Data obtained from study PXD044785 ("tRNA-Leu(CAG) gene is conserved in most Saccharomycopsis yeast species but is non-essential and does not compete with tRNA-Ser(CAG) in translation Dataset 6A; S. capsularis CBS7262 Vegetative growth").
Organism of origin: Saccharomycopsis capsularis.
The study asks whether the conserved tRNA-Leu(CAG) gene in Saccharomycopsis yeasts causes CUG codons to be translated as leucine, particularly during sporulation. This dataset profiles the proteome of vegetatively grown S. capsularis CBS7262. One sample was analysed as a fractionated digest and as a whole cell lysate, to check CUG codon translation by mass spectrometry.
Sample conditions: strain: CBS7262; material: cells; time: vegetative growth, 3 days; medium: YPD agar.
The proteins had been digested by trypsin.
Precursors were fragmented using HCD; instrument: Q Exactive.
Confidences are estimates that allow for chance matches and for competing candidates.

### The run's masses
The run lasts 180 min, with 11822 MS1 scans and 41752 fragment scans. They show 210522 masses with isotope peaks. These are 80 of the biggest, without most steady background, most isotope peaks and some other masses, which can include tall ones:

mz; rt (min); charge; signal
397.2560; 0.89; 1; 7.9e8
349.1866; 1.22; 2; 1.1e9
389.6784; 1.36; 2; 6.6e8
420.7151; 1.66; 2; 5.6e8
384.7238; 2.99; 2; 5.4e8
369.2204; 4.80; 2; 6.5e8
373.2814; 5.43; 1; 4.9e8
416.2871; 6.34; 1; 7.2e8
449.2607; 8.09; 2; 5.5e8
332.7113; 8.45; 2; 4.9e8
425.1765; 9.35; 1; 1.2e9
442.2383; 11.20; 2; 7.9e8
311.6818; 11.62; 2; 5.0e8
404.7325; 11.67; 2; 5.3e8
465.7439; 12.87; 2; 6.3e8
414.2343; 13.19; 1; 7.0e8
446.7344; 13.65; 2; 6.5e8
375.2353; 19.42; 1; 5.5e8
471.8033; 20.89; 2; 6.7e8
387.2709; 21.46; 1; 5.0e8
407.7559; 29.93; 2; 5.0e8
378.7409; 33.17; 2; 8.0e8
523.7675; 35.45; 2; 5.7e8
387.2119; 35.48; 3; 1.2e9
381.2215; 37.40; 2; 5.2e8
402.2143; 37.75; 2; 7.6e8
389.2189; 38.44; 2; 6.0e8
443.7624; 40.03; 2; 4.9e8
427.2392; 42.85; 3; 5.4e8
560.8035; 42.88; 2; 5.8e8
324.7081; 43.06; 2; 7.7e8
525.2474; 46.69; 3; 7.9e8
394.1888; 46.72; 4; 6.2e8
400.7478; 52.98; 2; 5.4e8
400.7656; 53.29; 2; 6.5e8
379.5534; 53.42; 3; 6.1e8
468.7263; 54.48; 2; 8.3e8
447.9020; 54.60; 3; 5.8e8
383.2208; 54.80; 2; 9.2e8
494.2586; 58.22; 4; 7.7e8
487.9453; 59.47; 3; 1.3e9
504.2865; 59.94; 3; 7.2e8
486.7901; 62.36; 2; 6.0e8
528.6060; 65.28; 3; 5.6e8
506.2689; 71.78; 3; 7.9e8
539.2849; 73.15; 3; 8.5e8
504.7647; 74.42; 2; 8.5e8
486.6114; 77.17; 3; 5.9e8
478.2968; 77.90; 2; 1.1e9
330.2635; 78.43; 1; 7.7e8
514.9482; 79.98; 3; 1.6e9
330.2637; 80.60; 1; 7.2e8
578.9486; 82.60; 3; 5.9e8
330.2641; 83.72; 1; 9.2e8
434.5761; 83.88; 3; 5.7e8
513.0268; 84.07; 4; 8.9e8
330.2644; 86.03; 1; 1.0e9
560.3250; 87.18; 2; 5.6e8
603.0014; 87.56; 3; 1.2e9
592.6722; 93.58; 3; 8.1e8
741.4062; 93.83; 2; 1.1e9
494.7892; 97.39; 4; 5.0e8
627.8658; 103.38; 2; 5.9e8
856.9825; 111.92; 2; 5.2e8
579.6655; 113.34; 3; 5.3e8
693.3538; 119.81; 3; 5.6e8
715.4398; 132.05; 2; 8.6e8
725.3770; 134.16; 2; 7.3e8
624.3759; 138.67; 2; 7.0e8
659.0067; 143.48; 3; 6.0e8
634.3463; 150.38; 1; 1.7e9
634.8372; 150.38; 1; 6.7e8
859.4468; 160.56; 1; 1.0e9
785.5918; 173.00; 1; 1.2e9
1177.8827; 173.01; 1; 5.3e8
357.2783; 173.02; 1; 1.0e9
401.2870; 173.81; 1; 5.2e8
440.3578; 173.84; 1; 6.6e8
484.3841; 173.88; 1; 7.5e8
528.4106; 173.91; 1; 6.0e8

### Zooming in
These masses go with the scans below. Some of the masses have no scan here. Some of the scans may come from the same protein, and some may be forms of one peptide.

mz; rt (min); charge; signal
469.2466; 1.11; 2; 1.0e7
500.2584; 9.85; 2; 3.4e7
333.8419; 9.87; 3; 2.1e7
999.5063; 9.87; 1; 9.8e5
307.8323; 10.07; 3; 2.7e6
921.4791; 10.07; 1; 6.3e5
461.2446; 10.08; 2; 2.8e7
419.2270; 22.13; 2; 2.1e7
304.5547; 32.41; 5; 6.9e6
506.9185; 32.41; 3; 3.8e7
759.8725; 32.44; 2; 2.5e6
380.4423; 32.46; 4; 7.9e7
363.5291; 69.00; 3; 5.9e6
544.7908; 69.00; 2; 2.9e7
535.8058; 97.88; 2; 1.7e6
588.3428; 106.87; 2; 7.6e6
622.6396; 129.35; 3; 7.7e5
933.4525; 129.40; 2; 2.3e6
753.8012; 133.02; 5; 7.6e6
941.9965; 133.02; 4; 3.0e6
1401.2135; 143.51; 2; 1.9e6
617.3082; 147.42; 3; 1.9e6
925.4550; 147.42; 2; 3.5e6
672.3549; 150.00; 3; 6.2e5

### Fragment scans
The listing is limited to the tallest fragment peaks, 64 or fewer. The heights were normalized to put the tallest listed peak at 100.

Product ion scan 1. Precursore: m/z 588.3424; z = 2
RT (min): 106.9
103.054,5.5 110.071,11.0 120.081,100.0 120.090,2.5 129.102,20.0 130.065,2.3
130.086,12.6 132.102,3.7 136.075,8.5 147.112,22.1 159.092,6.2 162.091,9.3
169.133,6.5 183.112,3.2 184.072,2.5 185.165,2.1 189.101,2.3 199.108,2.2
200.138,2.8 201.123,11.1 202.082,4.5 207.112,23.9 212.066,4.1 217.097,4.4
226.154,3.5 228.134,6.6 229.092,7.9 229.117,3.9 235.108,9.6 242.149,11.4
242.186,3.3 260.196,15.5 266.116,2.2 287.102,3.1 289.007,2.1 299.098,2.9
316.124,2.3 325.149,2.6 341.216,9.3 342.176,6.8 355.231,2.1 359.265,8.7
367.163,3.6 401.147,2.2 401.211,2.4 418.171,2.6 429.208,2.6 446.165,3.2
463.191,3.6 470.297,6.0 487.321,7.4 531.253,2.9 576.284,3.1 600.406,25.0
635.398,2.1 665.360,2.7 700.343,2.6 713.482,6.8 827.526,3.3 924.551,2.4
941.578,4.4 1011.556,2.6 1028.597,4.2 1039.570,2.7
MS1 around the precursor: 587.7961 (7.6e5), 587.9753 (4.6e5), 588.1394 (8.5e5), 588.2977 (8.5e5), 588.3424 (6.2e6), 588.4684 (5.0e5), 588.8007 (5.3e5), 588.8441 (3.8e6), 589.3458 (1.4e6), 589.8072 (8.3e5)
Possible identities:
1. FSNNILQVLK	0.99
Fragment matches:
immonium F: 120.081
y1-H2O: 129.102
y1-NH3: 130.086
y1: 147.112
int SN-H2O: 184.072
int NI-CO: 200.138
int SN: 202.082
a2: 207.112
b2-H2O: 217.097
int NI: 228.134
int NN: 229.092
b2: 235.108
int LQ: 242.149
y2-H2O: 242.186
y2: 260.196
int SNN: 316.124
int NIL: 341.216
int NNI: 342.176
int ILQ: 355.231
y3: 359.265
int SNNI: 429.208
b4-NH3: 446.165
b4: 463.191
y4-NH3: 470.297
y4: 487.321
b5: 576.284
y5: 600.406
y6: 713.482
y7: 827.526
y8-NH3: 924.551
y8: 941.578
b9-H2O: 1011.556
y9: 1028.597

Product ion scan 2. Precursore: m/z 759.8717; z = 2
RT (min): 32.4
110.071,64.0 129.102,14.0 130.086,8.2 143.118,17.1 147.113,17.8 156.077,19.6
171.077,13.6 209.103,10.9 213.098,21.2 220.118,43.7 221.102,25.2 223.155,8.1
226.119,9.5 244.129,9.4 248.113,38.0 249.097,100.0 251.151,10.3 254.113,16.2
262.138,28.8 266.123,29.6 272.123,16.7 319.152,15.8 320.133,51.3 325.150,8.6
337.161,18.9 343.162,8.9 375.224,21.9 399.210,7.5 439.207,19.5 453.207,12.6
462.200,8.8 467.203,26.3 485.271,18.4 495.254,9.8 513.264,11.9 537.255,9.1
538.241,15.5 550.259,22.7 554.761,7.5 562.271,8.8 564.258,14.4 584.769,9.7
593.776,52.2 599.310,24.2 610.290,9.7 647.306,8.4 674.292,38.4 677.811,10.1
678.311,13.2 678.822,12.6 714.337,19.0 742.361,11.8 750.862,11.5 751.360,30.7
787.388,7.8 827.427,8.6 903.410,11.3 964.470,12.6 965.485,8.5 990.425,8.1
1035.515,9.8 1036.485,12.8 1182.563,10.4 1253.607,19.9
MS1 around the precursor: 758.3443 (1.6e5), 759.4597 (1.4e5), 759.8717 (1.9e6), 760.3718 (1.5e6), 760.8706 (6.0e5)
Possible identities:
1. QHAFAHIDSHLDK	0.99
Fragment matches:
immonium H: 110.071
y1-H2O: 129.102
y1-NH3: 130.086
y1: 147.113
int HA: 209.103
int HI-CO: 223.155
y2-H2O: 244.129
b2-H2O: 248.113
b2-NH3: 249.097
int HI: 251.151
y2: 262.138
b2: 266.123
b3-H2O: 319.152
b3-NH3: 320.133
b3: 337.161
y3: 375.224
int HIDS: 453.207
b4-NH3: 467.203
y4-NH3: 495.254
b5-H2O: 537.255
b5-NH3: 538.241
b10-NH3++: 564.258
y5: 599.310
b12-H2O++: 677.811
b12-NH3++: 678.311
y6: 714.337
p-H2O++: 750.862
p-NH3++: 751.360
b7-H2O: 787.388
y7: 827.427
b8-NH3: 903.410
y8: 964.470
b9-NH3: 990.425
y9: 1035.515
y10: 1182.563
y11: 1253.607

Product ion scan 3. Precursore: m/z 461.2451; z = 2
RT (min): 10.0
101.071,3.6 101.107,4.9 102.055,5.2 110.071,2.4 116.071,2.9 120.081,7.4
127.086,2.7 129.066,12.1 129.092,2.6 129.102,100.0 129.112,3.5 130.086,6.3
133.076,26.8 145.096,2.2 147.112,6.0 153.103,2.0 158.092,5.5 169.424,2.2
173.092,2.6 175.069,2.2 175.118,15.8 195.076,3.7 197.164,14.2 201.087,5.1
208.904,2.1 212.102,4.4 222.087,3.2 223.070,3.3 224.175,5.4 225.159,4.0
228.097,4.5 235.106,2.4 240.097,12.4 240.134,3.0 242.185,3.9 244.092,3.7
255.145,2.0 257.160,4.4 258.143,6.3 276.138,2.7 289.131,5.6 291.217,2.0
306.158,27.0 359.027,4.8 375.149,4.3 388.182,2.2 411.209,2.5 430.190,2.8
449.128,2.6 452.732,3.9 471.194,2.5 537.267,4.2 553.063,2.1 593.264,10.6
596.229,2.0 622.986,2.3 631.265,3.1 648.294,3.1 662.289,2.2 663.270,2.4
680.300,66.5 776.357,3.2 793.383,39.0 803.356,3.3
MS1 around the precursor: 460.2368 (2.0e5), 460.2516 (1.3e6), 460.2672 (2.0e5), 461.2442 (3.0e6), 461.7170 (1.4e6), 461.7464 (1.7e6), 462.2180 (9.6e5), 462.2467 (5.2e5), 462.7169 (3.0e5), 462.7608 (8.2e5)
Possible identities:
1. KLSSAEMR	0.98
Fragment matches:
a1: 101.107
immonium E: 102.055
immonium R: 129.112
y1-NH3: 158.092
y1: 175.118
b2-H2O: 224.175
b2-NH3: 225.159
b2: 242.185
y2-NH3: 289.131
y2: 306.158
int SSAE: 375.149
p-NH3++: 452.732
y5: 593.264
y6-H2O: 662.289
y6-NH3: 663.270
y6: 680.300
y7-NH3: 776.357
y7: 793.383

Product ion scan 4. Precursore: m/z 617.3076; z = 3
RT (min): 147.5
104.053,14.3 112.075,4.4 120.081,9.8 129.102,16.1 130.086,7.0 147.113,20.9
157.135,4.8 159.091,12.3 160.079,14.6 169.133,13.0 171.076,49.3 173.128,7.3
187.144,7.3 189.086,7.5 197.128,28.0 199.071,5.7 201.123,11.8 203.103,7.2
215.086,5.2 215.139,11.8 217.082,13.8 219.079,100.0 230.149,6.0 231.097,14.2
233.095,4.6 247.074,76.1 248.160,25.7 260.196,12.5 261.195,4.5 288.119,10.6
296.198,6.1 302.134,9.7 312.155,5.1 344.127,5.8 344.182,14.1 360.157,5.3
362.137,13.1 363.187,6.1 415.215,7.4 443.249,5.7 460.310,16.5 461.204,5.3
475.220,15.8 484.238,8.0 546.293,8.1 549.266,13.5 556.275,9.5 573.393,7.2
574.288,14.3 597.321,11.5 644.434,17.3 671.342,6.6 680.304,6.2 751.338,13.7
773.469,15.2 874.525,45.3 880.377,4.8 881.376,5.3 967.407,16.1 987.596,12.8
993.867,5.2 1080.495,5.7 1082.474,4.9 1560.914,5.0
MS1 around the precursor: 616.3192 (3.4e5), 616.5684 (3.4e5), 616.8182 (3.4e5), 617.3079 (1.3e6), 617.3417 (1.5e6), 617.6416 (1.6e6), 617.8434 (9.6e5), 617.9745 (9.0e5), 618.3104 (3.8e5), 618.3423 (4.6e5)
Possible identities:
1. MTELVPVLSEAMWDTK	0.99
Fragment matches:
immonium M: 104.053
y1-H2O: 129.102
y1-NH3: 130.086
y1: 147.113
immonium W: 159.091
b2-H2O: 215.086
y2-H2O: 230.149
b2: 233.095
y2: 248.160
int SEA: 288.119
int VPV: 296.198
b3-H2O: 344.127
int TEL: 344.182
b3: 362.137
y3: 363.187
int TELV: 443.249
b4: 475.220
a5: 546.293
y4: 549.266
b5-H2O: 556.275
b5: 574.288
int PVLSEA: 597.321
b6: 671.342
y5: 680.304
y6: 751.338
y7: 880.377
y7 isotope: 881.376
y8: 967.407
y9: 1080.495

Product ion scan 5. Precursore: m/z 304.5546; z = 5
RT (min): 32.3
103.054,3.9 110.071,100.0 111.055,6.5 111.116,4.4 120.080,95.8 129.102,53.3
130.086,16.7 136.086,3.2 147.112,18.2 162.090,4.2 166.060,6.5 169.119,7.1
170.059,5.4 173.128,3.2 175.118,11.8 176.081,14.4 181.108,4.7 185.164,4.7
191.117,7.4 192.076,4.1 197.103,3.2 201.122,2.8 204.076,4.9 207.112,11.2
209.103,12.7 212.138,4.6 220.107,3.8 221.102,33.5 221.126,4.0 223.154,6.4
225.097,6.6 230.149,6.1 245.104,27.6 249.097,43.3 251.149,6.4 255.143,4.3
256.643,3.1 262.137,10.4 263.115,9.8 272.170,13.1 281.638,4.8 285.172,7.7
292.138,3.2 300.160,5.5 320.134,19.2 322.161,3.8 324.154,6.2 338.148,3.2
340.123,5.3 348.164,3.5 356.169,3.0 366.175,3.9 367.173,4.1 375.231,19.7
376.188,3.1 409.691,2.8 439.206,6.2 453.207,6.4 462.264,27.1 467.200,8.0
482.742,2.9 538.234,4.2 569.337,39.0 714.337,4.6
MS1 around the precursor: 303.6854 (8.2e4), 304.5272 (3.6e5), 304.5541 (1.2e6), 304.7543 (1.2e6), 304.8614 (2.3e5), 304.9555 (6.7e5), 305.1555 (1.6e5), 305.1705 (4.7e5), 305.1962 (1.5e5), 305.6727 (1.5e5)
The same neutral mass as scan 2, in a different charge state and at about the same time. Shared peaks include scan 2's y1, y2 and y6.
Possible identities:
1. QHAFAHIDSHLDK	0.99
Fragment matches:
immonium H: 110.071
immonium F: 120.080
y1-H2O: 129.102
y1-NH3: 130.086
y1: 147.112
int HA-CO: 181.108
int SH-CO: 197.103
int HA: 209.103
int HI-CO: 223.154
int SH: 225.097
b2-NH3: 249.097
int HI: 251.149
y4++: 256.643
y2: 262.137
y5++: 300.160
b3-NH3: 320.134
y8+++: 322.161
b6-NH3++: 338.148
int DSH: 340.123
int HAF: 356.169
int HID: 366.175
int HIDS: 453.207
b4-NH3: 467.200
y8++: 482.742
b5-NH3: 538.234
y6: 714.337

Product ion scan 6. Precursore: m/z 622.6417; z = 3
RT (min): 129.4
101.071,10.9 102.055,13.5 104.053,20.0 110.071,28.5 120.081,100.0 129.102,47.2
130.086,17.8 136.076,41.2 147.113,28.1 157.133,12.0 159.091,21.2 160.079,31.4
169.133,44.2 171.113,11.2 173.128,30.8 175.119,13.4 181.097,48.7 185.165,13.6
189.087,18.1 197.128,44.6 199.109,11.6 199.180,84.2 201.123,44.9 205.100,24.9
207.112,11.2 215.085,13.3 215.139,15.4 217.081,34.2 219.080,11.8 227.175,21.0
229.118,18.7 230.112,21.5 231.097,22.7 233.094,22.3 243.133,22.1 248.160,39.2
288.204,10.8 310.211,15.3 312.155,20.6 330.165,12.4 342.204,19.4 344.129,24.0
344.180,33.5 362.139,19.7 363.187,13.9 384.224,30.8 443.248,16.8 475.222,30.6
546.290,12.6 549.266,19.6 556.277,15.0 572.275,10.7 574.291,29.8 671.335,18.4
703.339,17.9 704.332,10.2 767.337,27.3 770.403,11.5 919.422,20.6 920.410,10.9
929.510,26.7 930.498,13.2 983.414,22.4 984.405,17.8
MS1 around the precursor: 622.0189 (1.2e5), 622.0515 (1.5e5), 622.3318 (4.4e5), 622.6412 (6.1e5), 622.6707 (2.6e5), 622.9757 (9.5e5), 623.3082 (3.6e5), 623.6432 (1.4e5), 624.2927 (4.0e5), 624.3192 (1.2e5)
Relative to scan 4, this peptide measures about 16.00 Da heavier. Recurring here: scan 4's b2, b3, b4, b5, y1, y2, y3 and y4. Moved by the same mass: scan 4's y6 to 767.337, y8 to 983.414.
Possible identities:
1. MTELVPVLSEAM[Oxidation]WDTK	0.99
Fragment matches:
immonium E: 102.055
immonium M: 104.053
y1-H2O: 129.102
y1-NH3: 130.086
y1: 147.113
immonium W: 159.091
a2: 205.100
b2-H2O: 215.085
b2: 233.094
y2: 248.160
int LVP: 310.211
int LSE-H2O: 312.155
int LSE: 330.165
int ELV: 342.204
b3-H2O: 344.129
int TEL: 344.180
b3: 362.139
y3: 363.187
int TELV: 443.248
b4: 475.222
y4: 549.266
b5-H2O: 556.277
b5: 574.291
y6-CH4SO: 703.339
y6: 767.337
b7: 770.403
y8: 983.414

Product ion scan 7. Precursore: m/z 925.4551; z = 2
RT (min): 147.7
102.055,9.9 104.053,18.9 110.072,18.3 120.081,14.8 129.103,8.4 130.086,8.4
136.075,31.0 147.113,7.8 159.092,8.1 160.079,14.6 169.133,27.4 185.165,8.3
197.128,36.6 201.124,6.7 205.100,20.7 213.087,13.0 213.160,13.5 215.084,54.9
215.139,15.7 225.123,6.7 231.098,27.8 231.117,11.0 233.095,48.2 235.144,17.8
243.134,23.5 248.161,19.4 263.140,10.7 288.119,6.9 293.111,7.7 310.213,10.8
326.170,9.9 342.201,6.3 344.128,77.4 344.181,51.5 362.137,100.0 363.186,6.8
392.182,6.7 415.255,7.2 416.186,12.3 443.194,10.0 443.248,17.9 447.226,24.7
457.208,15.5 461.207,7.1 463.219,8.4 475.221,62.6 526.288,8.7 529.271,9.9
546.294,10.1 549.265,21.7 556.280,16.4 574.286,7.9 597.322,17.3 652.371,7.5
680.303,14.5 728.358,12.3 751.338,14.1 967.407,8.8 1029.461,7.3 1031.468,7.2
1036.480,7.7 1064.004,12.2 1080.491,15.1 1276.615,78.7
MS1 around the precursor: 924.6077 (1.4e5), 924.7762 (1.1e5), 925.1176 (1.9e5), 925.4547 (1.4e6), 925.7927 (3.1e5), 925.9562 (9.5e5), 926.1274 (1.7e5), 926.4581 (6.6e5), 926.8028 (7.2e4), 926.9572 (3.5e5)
Same neutral mass as scan 4, at another charge and at about the same time. Recurring here: scan 4's y1, y2, y3, y4, y5, y6, y8 and y9.
Possible identities:
1. MTELVPVLSEAMWDTK	0.99
Fragment matches:
immonium E: 102.055
immonium M: 104.053
y1-H2O: 129.103
y1-NH3: 130.086
y1: 147.113
immonium W: 159.092
int VP-CO: 169.133
int LV-CO: 185.165
int VP: 197.128
int LS: 201.124
a2: 205.100
int TE-H2O: 213.087
int LV: 213.160
b2-H2O: 215.084
int EL-CO: 215.139
int EL-H2O: 225.123
int TE: 231.098
b2: 233.095
int EL: 243.134
y2: 248.161
int SEA: 288.119
int LVP: 310.213
int TEL-H2O: 326.170
int ELV: 342.201
b3-H2O: 344.128
int TEL: 344.181
b3: 362.137
y3: 363.186
int TELV: 443.248
a4: 447.226
b4-H2O: 457.208
b4: 475.221
int PVLSE: 526.288
a5: 546.294
y4: 549.265
b5-H2O: 556.280
b5: 574.286
int PVLSEA: 597.322
y5: 680.303
y6: 751.338
y8: 967.407
y9: 1080.491
y11: 1276.615

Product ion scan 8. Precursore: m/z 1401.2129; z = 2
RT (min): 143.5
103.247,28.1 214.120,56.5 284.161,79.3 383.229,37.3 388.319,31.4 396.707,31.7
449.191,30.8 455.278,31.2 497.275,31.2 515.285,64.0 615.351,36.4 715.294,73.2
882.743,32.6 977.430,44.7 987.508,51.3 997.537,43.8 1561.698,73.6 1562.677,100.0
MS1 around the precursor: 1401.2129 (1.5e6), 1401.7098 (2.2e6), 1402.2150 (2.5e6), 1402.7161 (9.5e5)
Possible identities:
1. STLVNVLTGELLPTTGEVYVHENC[Carbamidomethyl]R	0.60
Fragment matches:
int VN: 214.120
b3-H2O: 284.161
b4-H2O: 383.229
y3: 449.191
b5-H2O: 497.275
b5: 515.285
y5: 715.294
y7: 977.430
b10-NH3: 997.537
y13: 1561.698

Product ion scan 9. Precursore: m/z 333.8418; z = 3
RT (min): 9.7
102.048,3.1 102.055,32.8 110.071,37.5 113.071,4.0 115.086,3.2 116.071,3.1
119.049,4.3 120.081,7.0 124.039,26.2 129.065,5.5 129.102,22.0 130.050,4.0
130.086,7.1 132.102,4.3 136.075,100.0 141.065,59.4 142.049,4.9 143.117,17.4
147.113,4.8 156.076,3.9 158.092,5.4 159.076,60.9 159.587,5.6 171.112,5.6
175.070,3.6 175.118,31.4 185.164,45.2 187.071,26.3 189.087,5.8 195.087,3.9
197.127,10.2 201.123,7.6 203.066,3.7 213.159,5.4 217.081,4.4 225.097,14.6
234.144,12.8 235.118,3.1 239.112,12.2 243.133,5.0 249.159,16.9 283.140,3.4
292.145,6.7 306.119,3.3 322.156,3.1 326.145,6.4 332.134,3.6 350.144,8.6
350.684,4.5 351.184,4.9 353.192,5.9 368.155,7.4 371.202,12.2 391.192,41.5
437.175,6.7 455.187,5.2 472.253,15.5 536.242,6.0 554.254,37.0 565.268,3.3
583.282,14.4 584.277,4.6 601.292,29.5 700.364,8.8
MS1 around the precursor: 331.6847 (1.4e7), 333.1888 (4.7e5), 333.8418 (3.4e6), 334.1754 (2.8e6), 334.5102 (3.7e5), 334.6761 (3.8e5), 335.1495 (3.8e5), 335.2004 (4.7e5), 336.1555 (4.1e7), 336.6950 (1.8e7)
Possible identities:
1. GELVETHSK	0.99
Fragment matches:
immonium E: 102.055
immonium H: 110.071
y1-H2O: 129.102
y1-NH3: 130.086
y1: 147.113
a2: 159.076
b2: 187.071
y2: 234.144
y5-H2O++: 292.145
int THS: 326.145
int ETH-H2O: 350.144
y6++: 350.684
y3-H2O: 353.192
int ETH: 368.155
y3: 371.202
int ETHS: 455.187
y4: 472.253
y5-H2O: 583.282
y5: 601.292
y6: 700.364

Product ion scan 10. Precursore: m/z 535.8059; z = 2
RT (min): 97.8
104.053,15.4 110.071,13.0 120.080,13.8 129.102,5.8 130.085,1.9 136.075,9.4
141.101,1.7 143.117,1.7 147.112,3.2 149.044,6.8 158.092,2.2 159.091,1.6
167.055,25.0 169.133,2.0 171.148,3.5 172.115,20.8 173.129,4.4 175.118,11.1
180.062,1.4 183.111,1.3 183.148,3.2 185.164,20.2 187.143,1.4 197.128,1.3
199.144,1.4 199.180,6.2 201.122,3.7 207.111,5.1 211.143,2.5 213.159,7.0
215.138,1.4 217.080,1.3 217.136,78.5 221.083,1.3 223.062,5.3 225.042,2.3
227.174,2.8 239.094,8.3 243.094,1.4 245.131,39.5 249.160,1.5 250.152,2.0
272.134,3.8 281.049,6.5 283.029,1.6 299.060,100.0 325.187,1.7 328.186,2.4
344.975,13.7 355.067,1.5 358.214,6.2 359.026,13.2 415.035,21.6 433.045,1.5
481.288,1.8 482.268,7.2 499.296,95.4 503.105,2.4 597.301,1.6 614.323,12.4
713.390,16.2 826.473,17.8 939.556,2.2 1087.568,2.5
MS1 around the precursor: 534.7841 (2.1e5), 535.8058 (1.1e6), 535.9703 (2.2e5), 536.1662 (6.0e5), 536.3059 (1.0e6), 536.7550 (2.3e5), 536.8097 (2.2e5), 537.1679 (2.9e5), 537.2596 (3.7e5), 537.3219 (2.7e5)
Possible identities:
1. MLIVDPLNR	0.99
Fragment matches:
immonium M: 104.053
y1-NH3: 158.092
y1: 175.118
int PL-CO: 183.148
int IV-CO: 185.164
int LI-CO: 199.180
int PL: 211.143
int IV: 213.159
a2: 217.136
int LI: 227.174
b2: 245.131
y4++: 250.152
y2-NH3: 272.134
int PLN: 325.187
int IVD: 328.186
b3: 358.214
y4-H2O: 481.288
y4-NH3: 482.268
y4: 499.296
y5-NH3: 597.301
y5: 614.323
y6: 713.390
y7: 826.473
y8: 939.556

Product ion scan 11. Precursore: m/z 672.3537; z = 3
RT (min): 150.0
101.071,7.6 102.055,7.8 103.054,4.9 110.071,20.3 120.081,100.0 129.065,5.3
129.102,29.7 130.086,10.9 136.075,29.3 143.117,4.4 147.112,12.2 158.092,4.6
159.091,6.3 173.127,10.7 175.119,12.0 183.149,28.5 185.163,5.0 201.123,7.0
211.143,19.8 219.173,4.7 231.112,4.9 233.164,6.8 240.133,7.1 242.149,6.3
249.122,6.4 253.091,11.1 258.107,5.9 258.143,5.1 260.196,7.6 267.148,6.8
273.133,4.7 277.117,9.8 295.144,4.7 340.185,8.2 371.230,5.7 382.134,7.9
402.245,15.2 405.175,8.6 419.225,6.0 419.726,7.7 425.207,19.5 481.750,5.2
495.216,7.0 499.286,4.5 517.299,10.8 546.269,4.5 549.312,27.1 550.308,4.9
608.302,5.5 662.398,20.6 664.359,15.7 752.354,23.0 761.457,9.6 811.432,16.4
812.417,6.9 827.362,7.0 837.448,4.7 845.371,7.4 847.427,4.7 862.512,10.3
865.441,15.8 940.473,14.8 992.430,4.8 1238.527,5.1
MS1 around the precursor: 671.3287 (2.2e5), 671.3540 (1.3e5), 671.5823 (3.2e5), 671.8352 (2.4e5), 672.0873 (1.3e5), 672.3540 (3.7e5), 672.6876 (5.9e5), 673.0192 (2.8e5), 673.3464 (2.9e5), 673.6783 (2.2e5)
Possible identities:
1. GSIIEHDIPLEFFEQLK	0.99
Fragment matches:
immonium Q: 101.071
immonium E: 102.055
immonium H: 110.071
immonium F: 120.081
y1-H2O: 129.102
y1-NH3: 130.086
y1: 147.112
b3-H2O: 240.133
b3: 258.143
y2: 260.196
int PLE: 340.185
b4: 371.230
int EHD: 382.134
int FEQ: 405.175
b9++: 481.750
int IEHD: 495.216
y4-H2O: 499.286
y4: 517.299
y5: 664.359
b7: 752.354
y6: 811.432
a8: 837.448
b8-H2O: 847.427
b8: 865.441
y7: 940.473

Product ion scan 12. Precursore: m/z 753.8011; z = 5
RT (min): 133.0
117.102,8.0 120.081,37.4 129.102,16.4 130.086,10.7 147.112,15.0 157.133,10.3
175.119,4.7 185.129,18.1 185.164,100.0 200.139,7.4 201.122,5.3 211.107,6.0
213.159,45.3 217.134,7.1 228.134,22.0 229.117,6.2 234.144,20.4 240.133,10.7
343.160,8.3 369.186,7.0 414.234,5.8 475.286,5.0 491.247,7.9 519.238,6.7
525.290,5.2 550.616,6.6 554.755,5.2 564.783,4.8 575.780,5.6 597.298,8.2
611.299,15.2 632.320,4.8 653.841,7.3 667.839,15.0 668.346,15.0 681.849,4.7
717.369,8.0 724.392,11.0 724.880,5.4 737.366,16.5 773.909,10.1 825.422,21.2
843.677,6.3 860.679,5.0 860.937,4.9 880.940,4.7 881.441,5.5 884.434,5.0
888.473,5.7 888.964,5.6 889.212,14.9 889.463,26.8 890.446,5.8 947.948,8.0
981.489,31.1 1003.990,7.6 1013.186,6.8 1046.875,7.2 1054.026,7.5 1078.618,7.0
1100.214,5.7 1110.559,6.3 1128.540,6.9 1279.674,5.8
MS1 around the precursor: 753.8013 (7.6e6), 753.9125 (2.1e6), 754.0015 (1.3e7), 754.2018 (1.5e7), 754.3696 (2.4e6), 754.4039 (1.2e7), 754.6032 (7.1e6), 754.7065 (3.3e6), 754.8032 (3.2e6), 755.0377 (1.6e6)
Possible identities:
1. LVLAAC[Carbamidomethyl]TWQRPHIIVLDEPTNYLDRDSLGALSK	0.90
Fragment matches:
y1-H2O: 129.102
y1-NH3: 130.086
y1: 147.112
a2: 185.164
y4-NH3++: 201.122
b2: 213.159
y2: 234.144
y5: 475.286
y15+++: 550.616
b12++: 717.369
b13++: 773.909
y15++: 825.422
y16-H2O++: 880.940
y16-NH3++: 881.441
y18++: 1003.990
b11-NH3: 1279.674

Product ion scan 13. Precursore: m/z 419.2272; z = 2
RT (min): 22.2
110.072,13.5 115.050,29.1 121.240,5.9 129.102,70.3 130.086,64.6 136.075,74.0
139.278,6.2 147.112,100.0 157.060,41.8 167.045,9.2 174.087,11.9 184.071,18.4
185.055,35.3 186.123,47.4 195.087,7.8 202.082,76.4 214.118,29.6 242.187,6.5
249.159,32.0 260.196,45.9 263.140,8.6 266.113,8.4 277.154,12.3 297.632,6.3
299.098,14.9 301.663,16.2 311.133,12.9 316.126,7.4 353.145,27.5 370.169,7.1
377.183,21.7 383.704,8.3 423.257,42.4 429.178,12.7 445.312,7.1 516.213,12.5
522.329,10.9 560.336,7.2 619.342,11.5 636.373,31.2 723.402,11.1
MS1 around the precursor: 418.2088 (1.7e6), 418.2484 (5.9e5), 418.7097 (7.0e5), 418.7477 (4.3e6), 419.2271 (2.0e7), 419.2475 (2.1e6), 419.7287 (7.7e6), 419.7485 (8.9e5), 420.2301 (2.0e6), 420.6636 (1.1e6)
Possible identities:
1. NSNVYLK	0.99
Fragment matches:
y1-H2O: 129.102
y1-NH3: 130.086
immonium Y: 136.075
y1: 147.112
a2: 174.087
b2-H2O: 184.071
b2-NH3: 185.055
int NV-CO: 186.123
b2: 202.082
int NV: 214.118
y2-H2O: 242.187
int YL-CO: 249.159
y2: 260.196
int VY: 263.140
int YL: 277.154
b3-NH3: 299.098
b3: 316.126
int NVY: 377.183
y3: 423.257
y4: 522.329
y5-NH3: 619.342
y5: 636.373
y6: 723.402

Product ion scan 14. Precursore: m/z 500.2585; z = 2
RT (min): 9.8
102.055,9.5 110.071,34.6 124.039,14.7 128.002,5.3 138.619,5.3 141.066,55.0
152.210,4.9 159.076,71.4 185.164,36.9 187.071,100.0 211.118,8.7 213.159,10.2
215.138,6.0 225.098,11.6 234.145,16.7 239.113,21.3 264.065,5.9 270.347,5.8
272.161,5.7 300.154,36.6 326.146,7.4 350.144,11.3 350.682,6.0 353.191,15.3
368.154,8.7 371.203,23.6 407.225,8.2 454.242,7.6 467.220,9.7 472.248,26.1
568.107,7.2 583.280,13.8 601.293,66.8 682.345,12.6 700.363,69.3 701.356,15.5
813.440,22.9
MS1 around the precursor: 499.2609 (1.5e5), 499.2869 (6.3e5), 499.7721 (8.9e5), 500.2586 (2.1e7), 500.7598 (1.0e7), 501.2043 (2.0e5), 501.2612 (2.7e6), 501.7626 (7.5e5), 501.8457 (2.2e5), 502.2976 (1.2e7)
The same neutral mass as scan 9, at another charge and at about the same time. Recurring here: that scan's b2, y2, y3, y4, y5, y6 and y6++.
Possible identities:
1. GELVETHSK	0.99
Fragment matches:
immonium E: 102.055
immonium H: 110.071
a2: 159.076
int LV-CO: 185.164
b2: 187.071
int TH-CO: 211.118
int LV: 213.159
int HS: 225.098
y2: 234.145
int TH: 239.113
a3: 272.161
b3: 300.154
int THS: 326.146
int ETH-H2O: 350.144
y6++: 350.682
y3-H2O: 353.191
int ETH: 368.154
y3: 371.203
y7++: 407.225
y4-H2O: 454.242
int VETH: 467.220
y4: 472.248
y5-H2O: 583.280
y5: 601.293
y6-H2O: 682.345
y6: 700.363
y7: 813.440

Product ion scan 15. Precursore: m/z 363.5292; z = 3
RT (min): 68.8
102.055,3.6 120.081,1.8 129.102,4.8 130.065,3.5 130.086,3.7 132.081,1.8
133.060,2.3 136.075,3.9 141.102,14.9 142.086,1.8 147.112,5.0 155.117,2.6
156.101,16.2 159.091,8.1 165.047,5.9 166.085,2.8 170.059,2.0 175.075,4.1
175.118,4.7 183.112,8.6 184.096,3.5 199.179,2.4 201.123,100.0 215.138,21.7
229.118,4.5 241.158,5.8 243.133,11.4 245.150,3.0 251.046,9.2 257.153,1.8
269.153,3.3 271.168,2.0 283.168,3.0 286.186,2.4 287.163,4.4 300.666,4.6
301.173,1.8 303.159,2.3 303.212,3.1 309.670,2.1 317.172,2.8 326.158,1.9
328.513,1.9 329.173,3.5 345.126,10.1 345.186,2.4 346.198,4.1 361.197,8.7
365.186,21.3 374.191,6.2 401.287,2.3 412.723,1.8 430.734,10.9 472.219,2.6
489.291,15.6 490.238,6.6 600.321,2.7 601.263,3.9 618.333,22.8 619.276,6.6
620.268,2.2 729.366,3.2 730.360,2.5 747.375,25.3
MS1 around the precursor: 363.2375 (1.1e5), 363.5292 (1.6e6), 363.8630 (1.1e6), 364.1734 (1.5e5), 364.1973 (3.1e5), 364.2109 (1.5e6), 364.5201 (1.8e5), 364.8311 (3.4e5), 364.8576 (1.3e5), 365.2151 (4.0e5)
Possible identities:
1. DLIEEWRK	0.99
Fragment matches:
immonium E: 102.055
y1-H2O: 129.102
y1-NH3: 130.086
y1: 147.112
immonium W: 159.091
a2: 201.123
int IE-CO: 215.138
b2: 229.118
int IE: 243.133
y3++: 245.150
y2-NH3: 286.186
y4-H2O++: 300.666
y2: 303.212
y4++: 309.670
y5-H2O++: 365.186
y5++: 374.191
y6++: 430.734
y3: 489.291
y4-H2O: 600.321
y4: 618.333
y5-H2O: 729.366
y5: 747.375

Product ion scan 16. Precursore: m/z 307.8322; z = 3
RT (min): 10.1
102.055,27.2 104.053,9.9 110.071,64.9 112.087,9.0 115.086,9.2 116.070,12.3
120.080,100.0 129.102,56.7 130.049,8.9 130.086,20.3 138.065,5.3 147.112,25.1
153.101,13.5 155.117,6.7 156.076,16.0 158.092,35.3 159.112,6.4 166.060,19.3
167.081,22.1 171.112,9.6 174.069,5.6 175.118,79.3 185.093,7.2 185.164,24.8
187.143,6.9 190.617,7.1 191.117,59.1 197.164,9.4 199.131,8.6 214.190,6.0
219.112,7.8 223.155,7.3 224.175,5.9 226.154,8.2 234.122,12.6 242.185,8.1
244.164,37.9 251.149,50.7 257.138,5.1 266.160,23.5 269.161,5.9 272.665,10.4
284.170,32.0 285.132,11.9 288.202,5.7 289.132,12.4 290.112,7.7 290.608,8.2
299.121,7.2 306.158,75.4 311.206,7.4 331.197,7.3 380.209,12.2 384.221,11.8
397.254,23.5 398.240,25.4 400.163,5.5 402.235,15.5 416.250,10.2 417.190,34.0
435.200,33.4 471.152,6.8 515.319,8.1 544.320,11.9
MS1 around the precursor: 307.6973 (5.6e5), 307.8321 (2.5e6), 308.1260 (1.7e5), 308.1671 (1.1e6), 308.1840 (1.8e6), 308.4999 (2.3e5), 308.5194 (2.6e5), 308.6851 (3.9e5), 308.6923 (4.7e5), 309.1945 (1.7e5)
The same neutral mass as scan 3, at another charge and at about the same time. Recurring here: scan 3's b2, y1 and y2.
Possible identities:
1. KLSSAEMR	0.99
Fragment matches:
immonium E: 102.055
immonium M: 104.053
immonium R-NH3: 112.087
y1-NH3: 158.092
y1: 175.118
a2: 214.190
b2-H2O: 224.175
b2: 242.185
y2-NH3: 289.132
y2: 306.158
b3-H2O: 311.206
b4-H2O: 398.240
b4: 416.250
y3-H2O: 417.190
y3: 435.200

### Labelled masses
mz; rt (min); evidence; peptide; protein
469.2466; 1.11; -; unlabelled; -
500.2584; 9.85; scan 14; GELVETHSK; Translation elongation factor EF-3 (A0AAV5QDZ7)
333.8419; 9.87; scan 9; GELVETHSK; Translation elongation factor EF-3 (A0AAV5QDZ7)
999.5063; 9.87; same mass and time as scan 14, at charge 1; GELVETHSK; Translation elongation factor EF-3 (A0AAV5QDZ7)
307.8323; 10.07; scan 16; KLSSAEMR; Translation elongation factor EF-3 (A0AAV5QDZ7)
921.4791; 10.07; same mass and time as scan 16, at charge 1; KLSSAEMR; Translation elongation factor EF-3 (A0AAV5QDZ7)
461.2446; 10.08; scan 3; KLSSAEMR; Translation elongation factor EF-3 (A0AAV5QDZ7)
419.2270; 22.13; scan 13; NSNVYLK; Mdm1 protein (A0AAV5QFD9)
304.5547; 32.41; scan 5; QHAFAHIDSHLDK; Translation elongation factor EF-3 (A0AAV5QDZ7)
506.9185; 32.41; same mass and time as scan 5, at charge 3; QHAFAHIDSHLDK; Translation elongation factor EF-3 (A0AAV5QDZ7)
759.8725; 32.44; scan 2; QHAFAHIDSHLDK; Translation elongation factor EF-3 (A0AAV5QDZ7)
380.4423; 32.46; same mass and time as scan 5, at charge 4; QHAFAHIDSHLDK; Translation elongation factor EF-3 (A0AAV5QDZ7)
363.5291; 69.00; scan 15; DLIEEWRK; Translation elongation factor EF-3 (A0AAV5QDZ7)
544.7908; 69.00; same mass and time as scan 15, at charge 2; DLIEEWRK; Translation elongation factor EF-3 (A0AAV5QDZ7)
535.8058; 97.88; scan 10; MLIVDPLNR; Carbon catabolite-derepressing protein kinase (A0AAV5QDF7)
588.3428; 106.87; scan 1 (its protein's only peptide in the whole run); FSNNILQVLK; Vesicular-fusion protein SEC18 (A0AAV5QHJ7) (rests on one peptide)
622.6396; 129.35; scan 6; MTELVPVLSEAM[Oxidation]WDTK; Translation elongation factor EF-3 (A0AAV5QDZ7)
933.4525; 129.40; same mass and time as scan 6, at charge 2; MTELVPVLSEAM[Oxidation]WDTK; Translation elongation factor EF-3 (A0AAV5QDZ7)
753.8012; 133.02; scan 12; LVLAAC[Carbamidomethyl]TWQRPHIIVLDEPTNYLDRDSLGALSK; Translation elongation factor EF-3 (A0AAV5QDZ7)
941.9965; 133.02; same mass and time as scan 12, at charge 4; LVLAAC[Carbamidomethyl]TWQRPHIIVLDEPTNYLDRDSLGALSK; Translation elongation factor EF-3 (A0AAV5QDZ7)
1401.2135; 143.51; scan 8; STLVNVLTGELLPTTGEVYVHENC[Carbamidomethyl]R (uncertain); Translation elongation factor EF-3 (A0AAV5QDZ7), if the peptide is right
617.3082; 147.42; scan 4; MTELVPVLSEAMWDTK; Translation elongation factor EF-3 (A0AAV5QDZ7)
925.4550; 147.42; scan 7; MTELVPVLSEAMWDTK; Translation elongation factor EF-3 (A0AAV5QDZ7)
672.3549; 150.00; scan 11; GSIIEHDIPLEFFEQLK; Translation elongation factor EF-3 (A0AAV5QDZ7)

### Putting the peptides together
- Scans 2, 3, 4, 5, 6, 7, 9, 11, 12, 14, 15 and 16: 7 peptides of Translation elongation factor EF-3 (DASC09_002270, A0AAV5QDZ7, Saccharomycopsis crataegensis). These scans cover residues 38-54, 169-184, 403-410, 740-752, 845-853, 907-939 and 1015-1022 of its 1046 residues. Scan 8 may belong here too.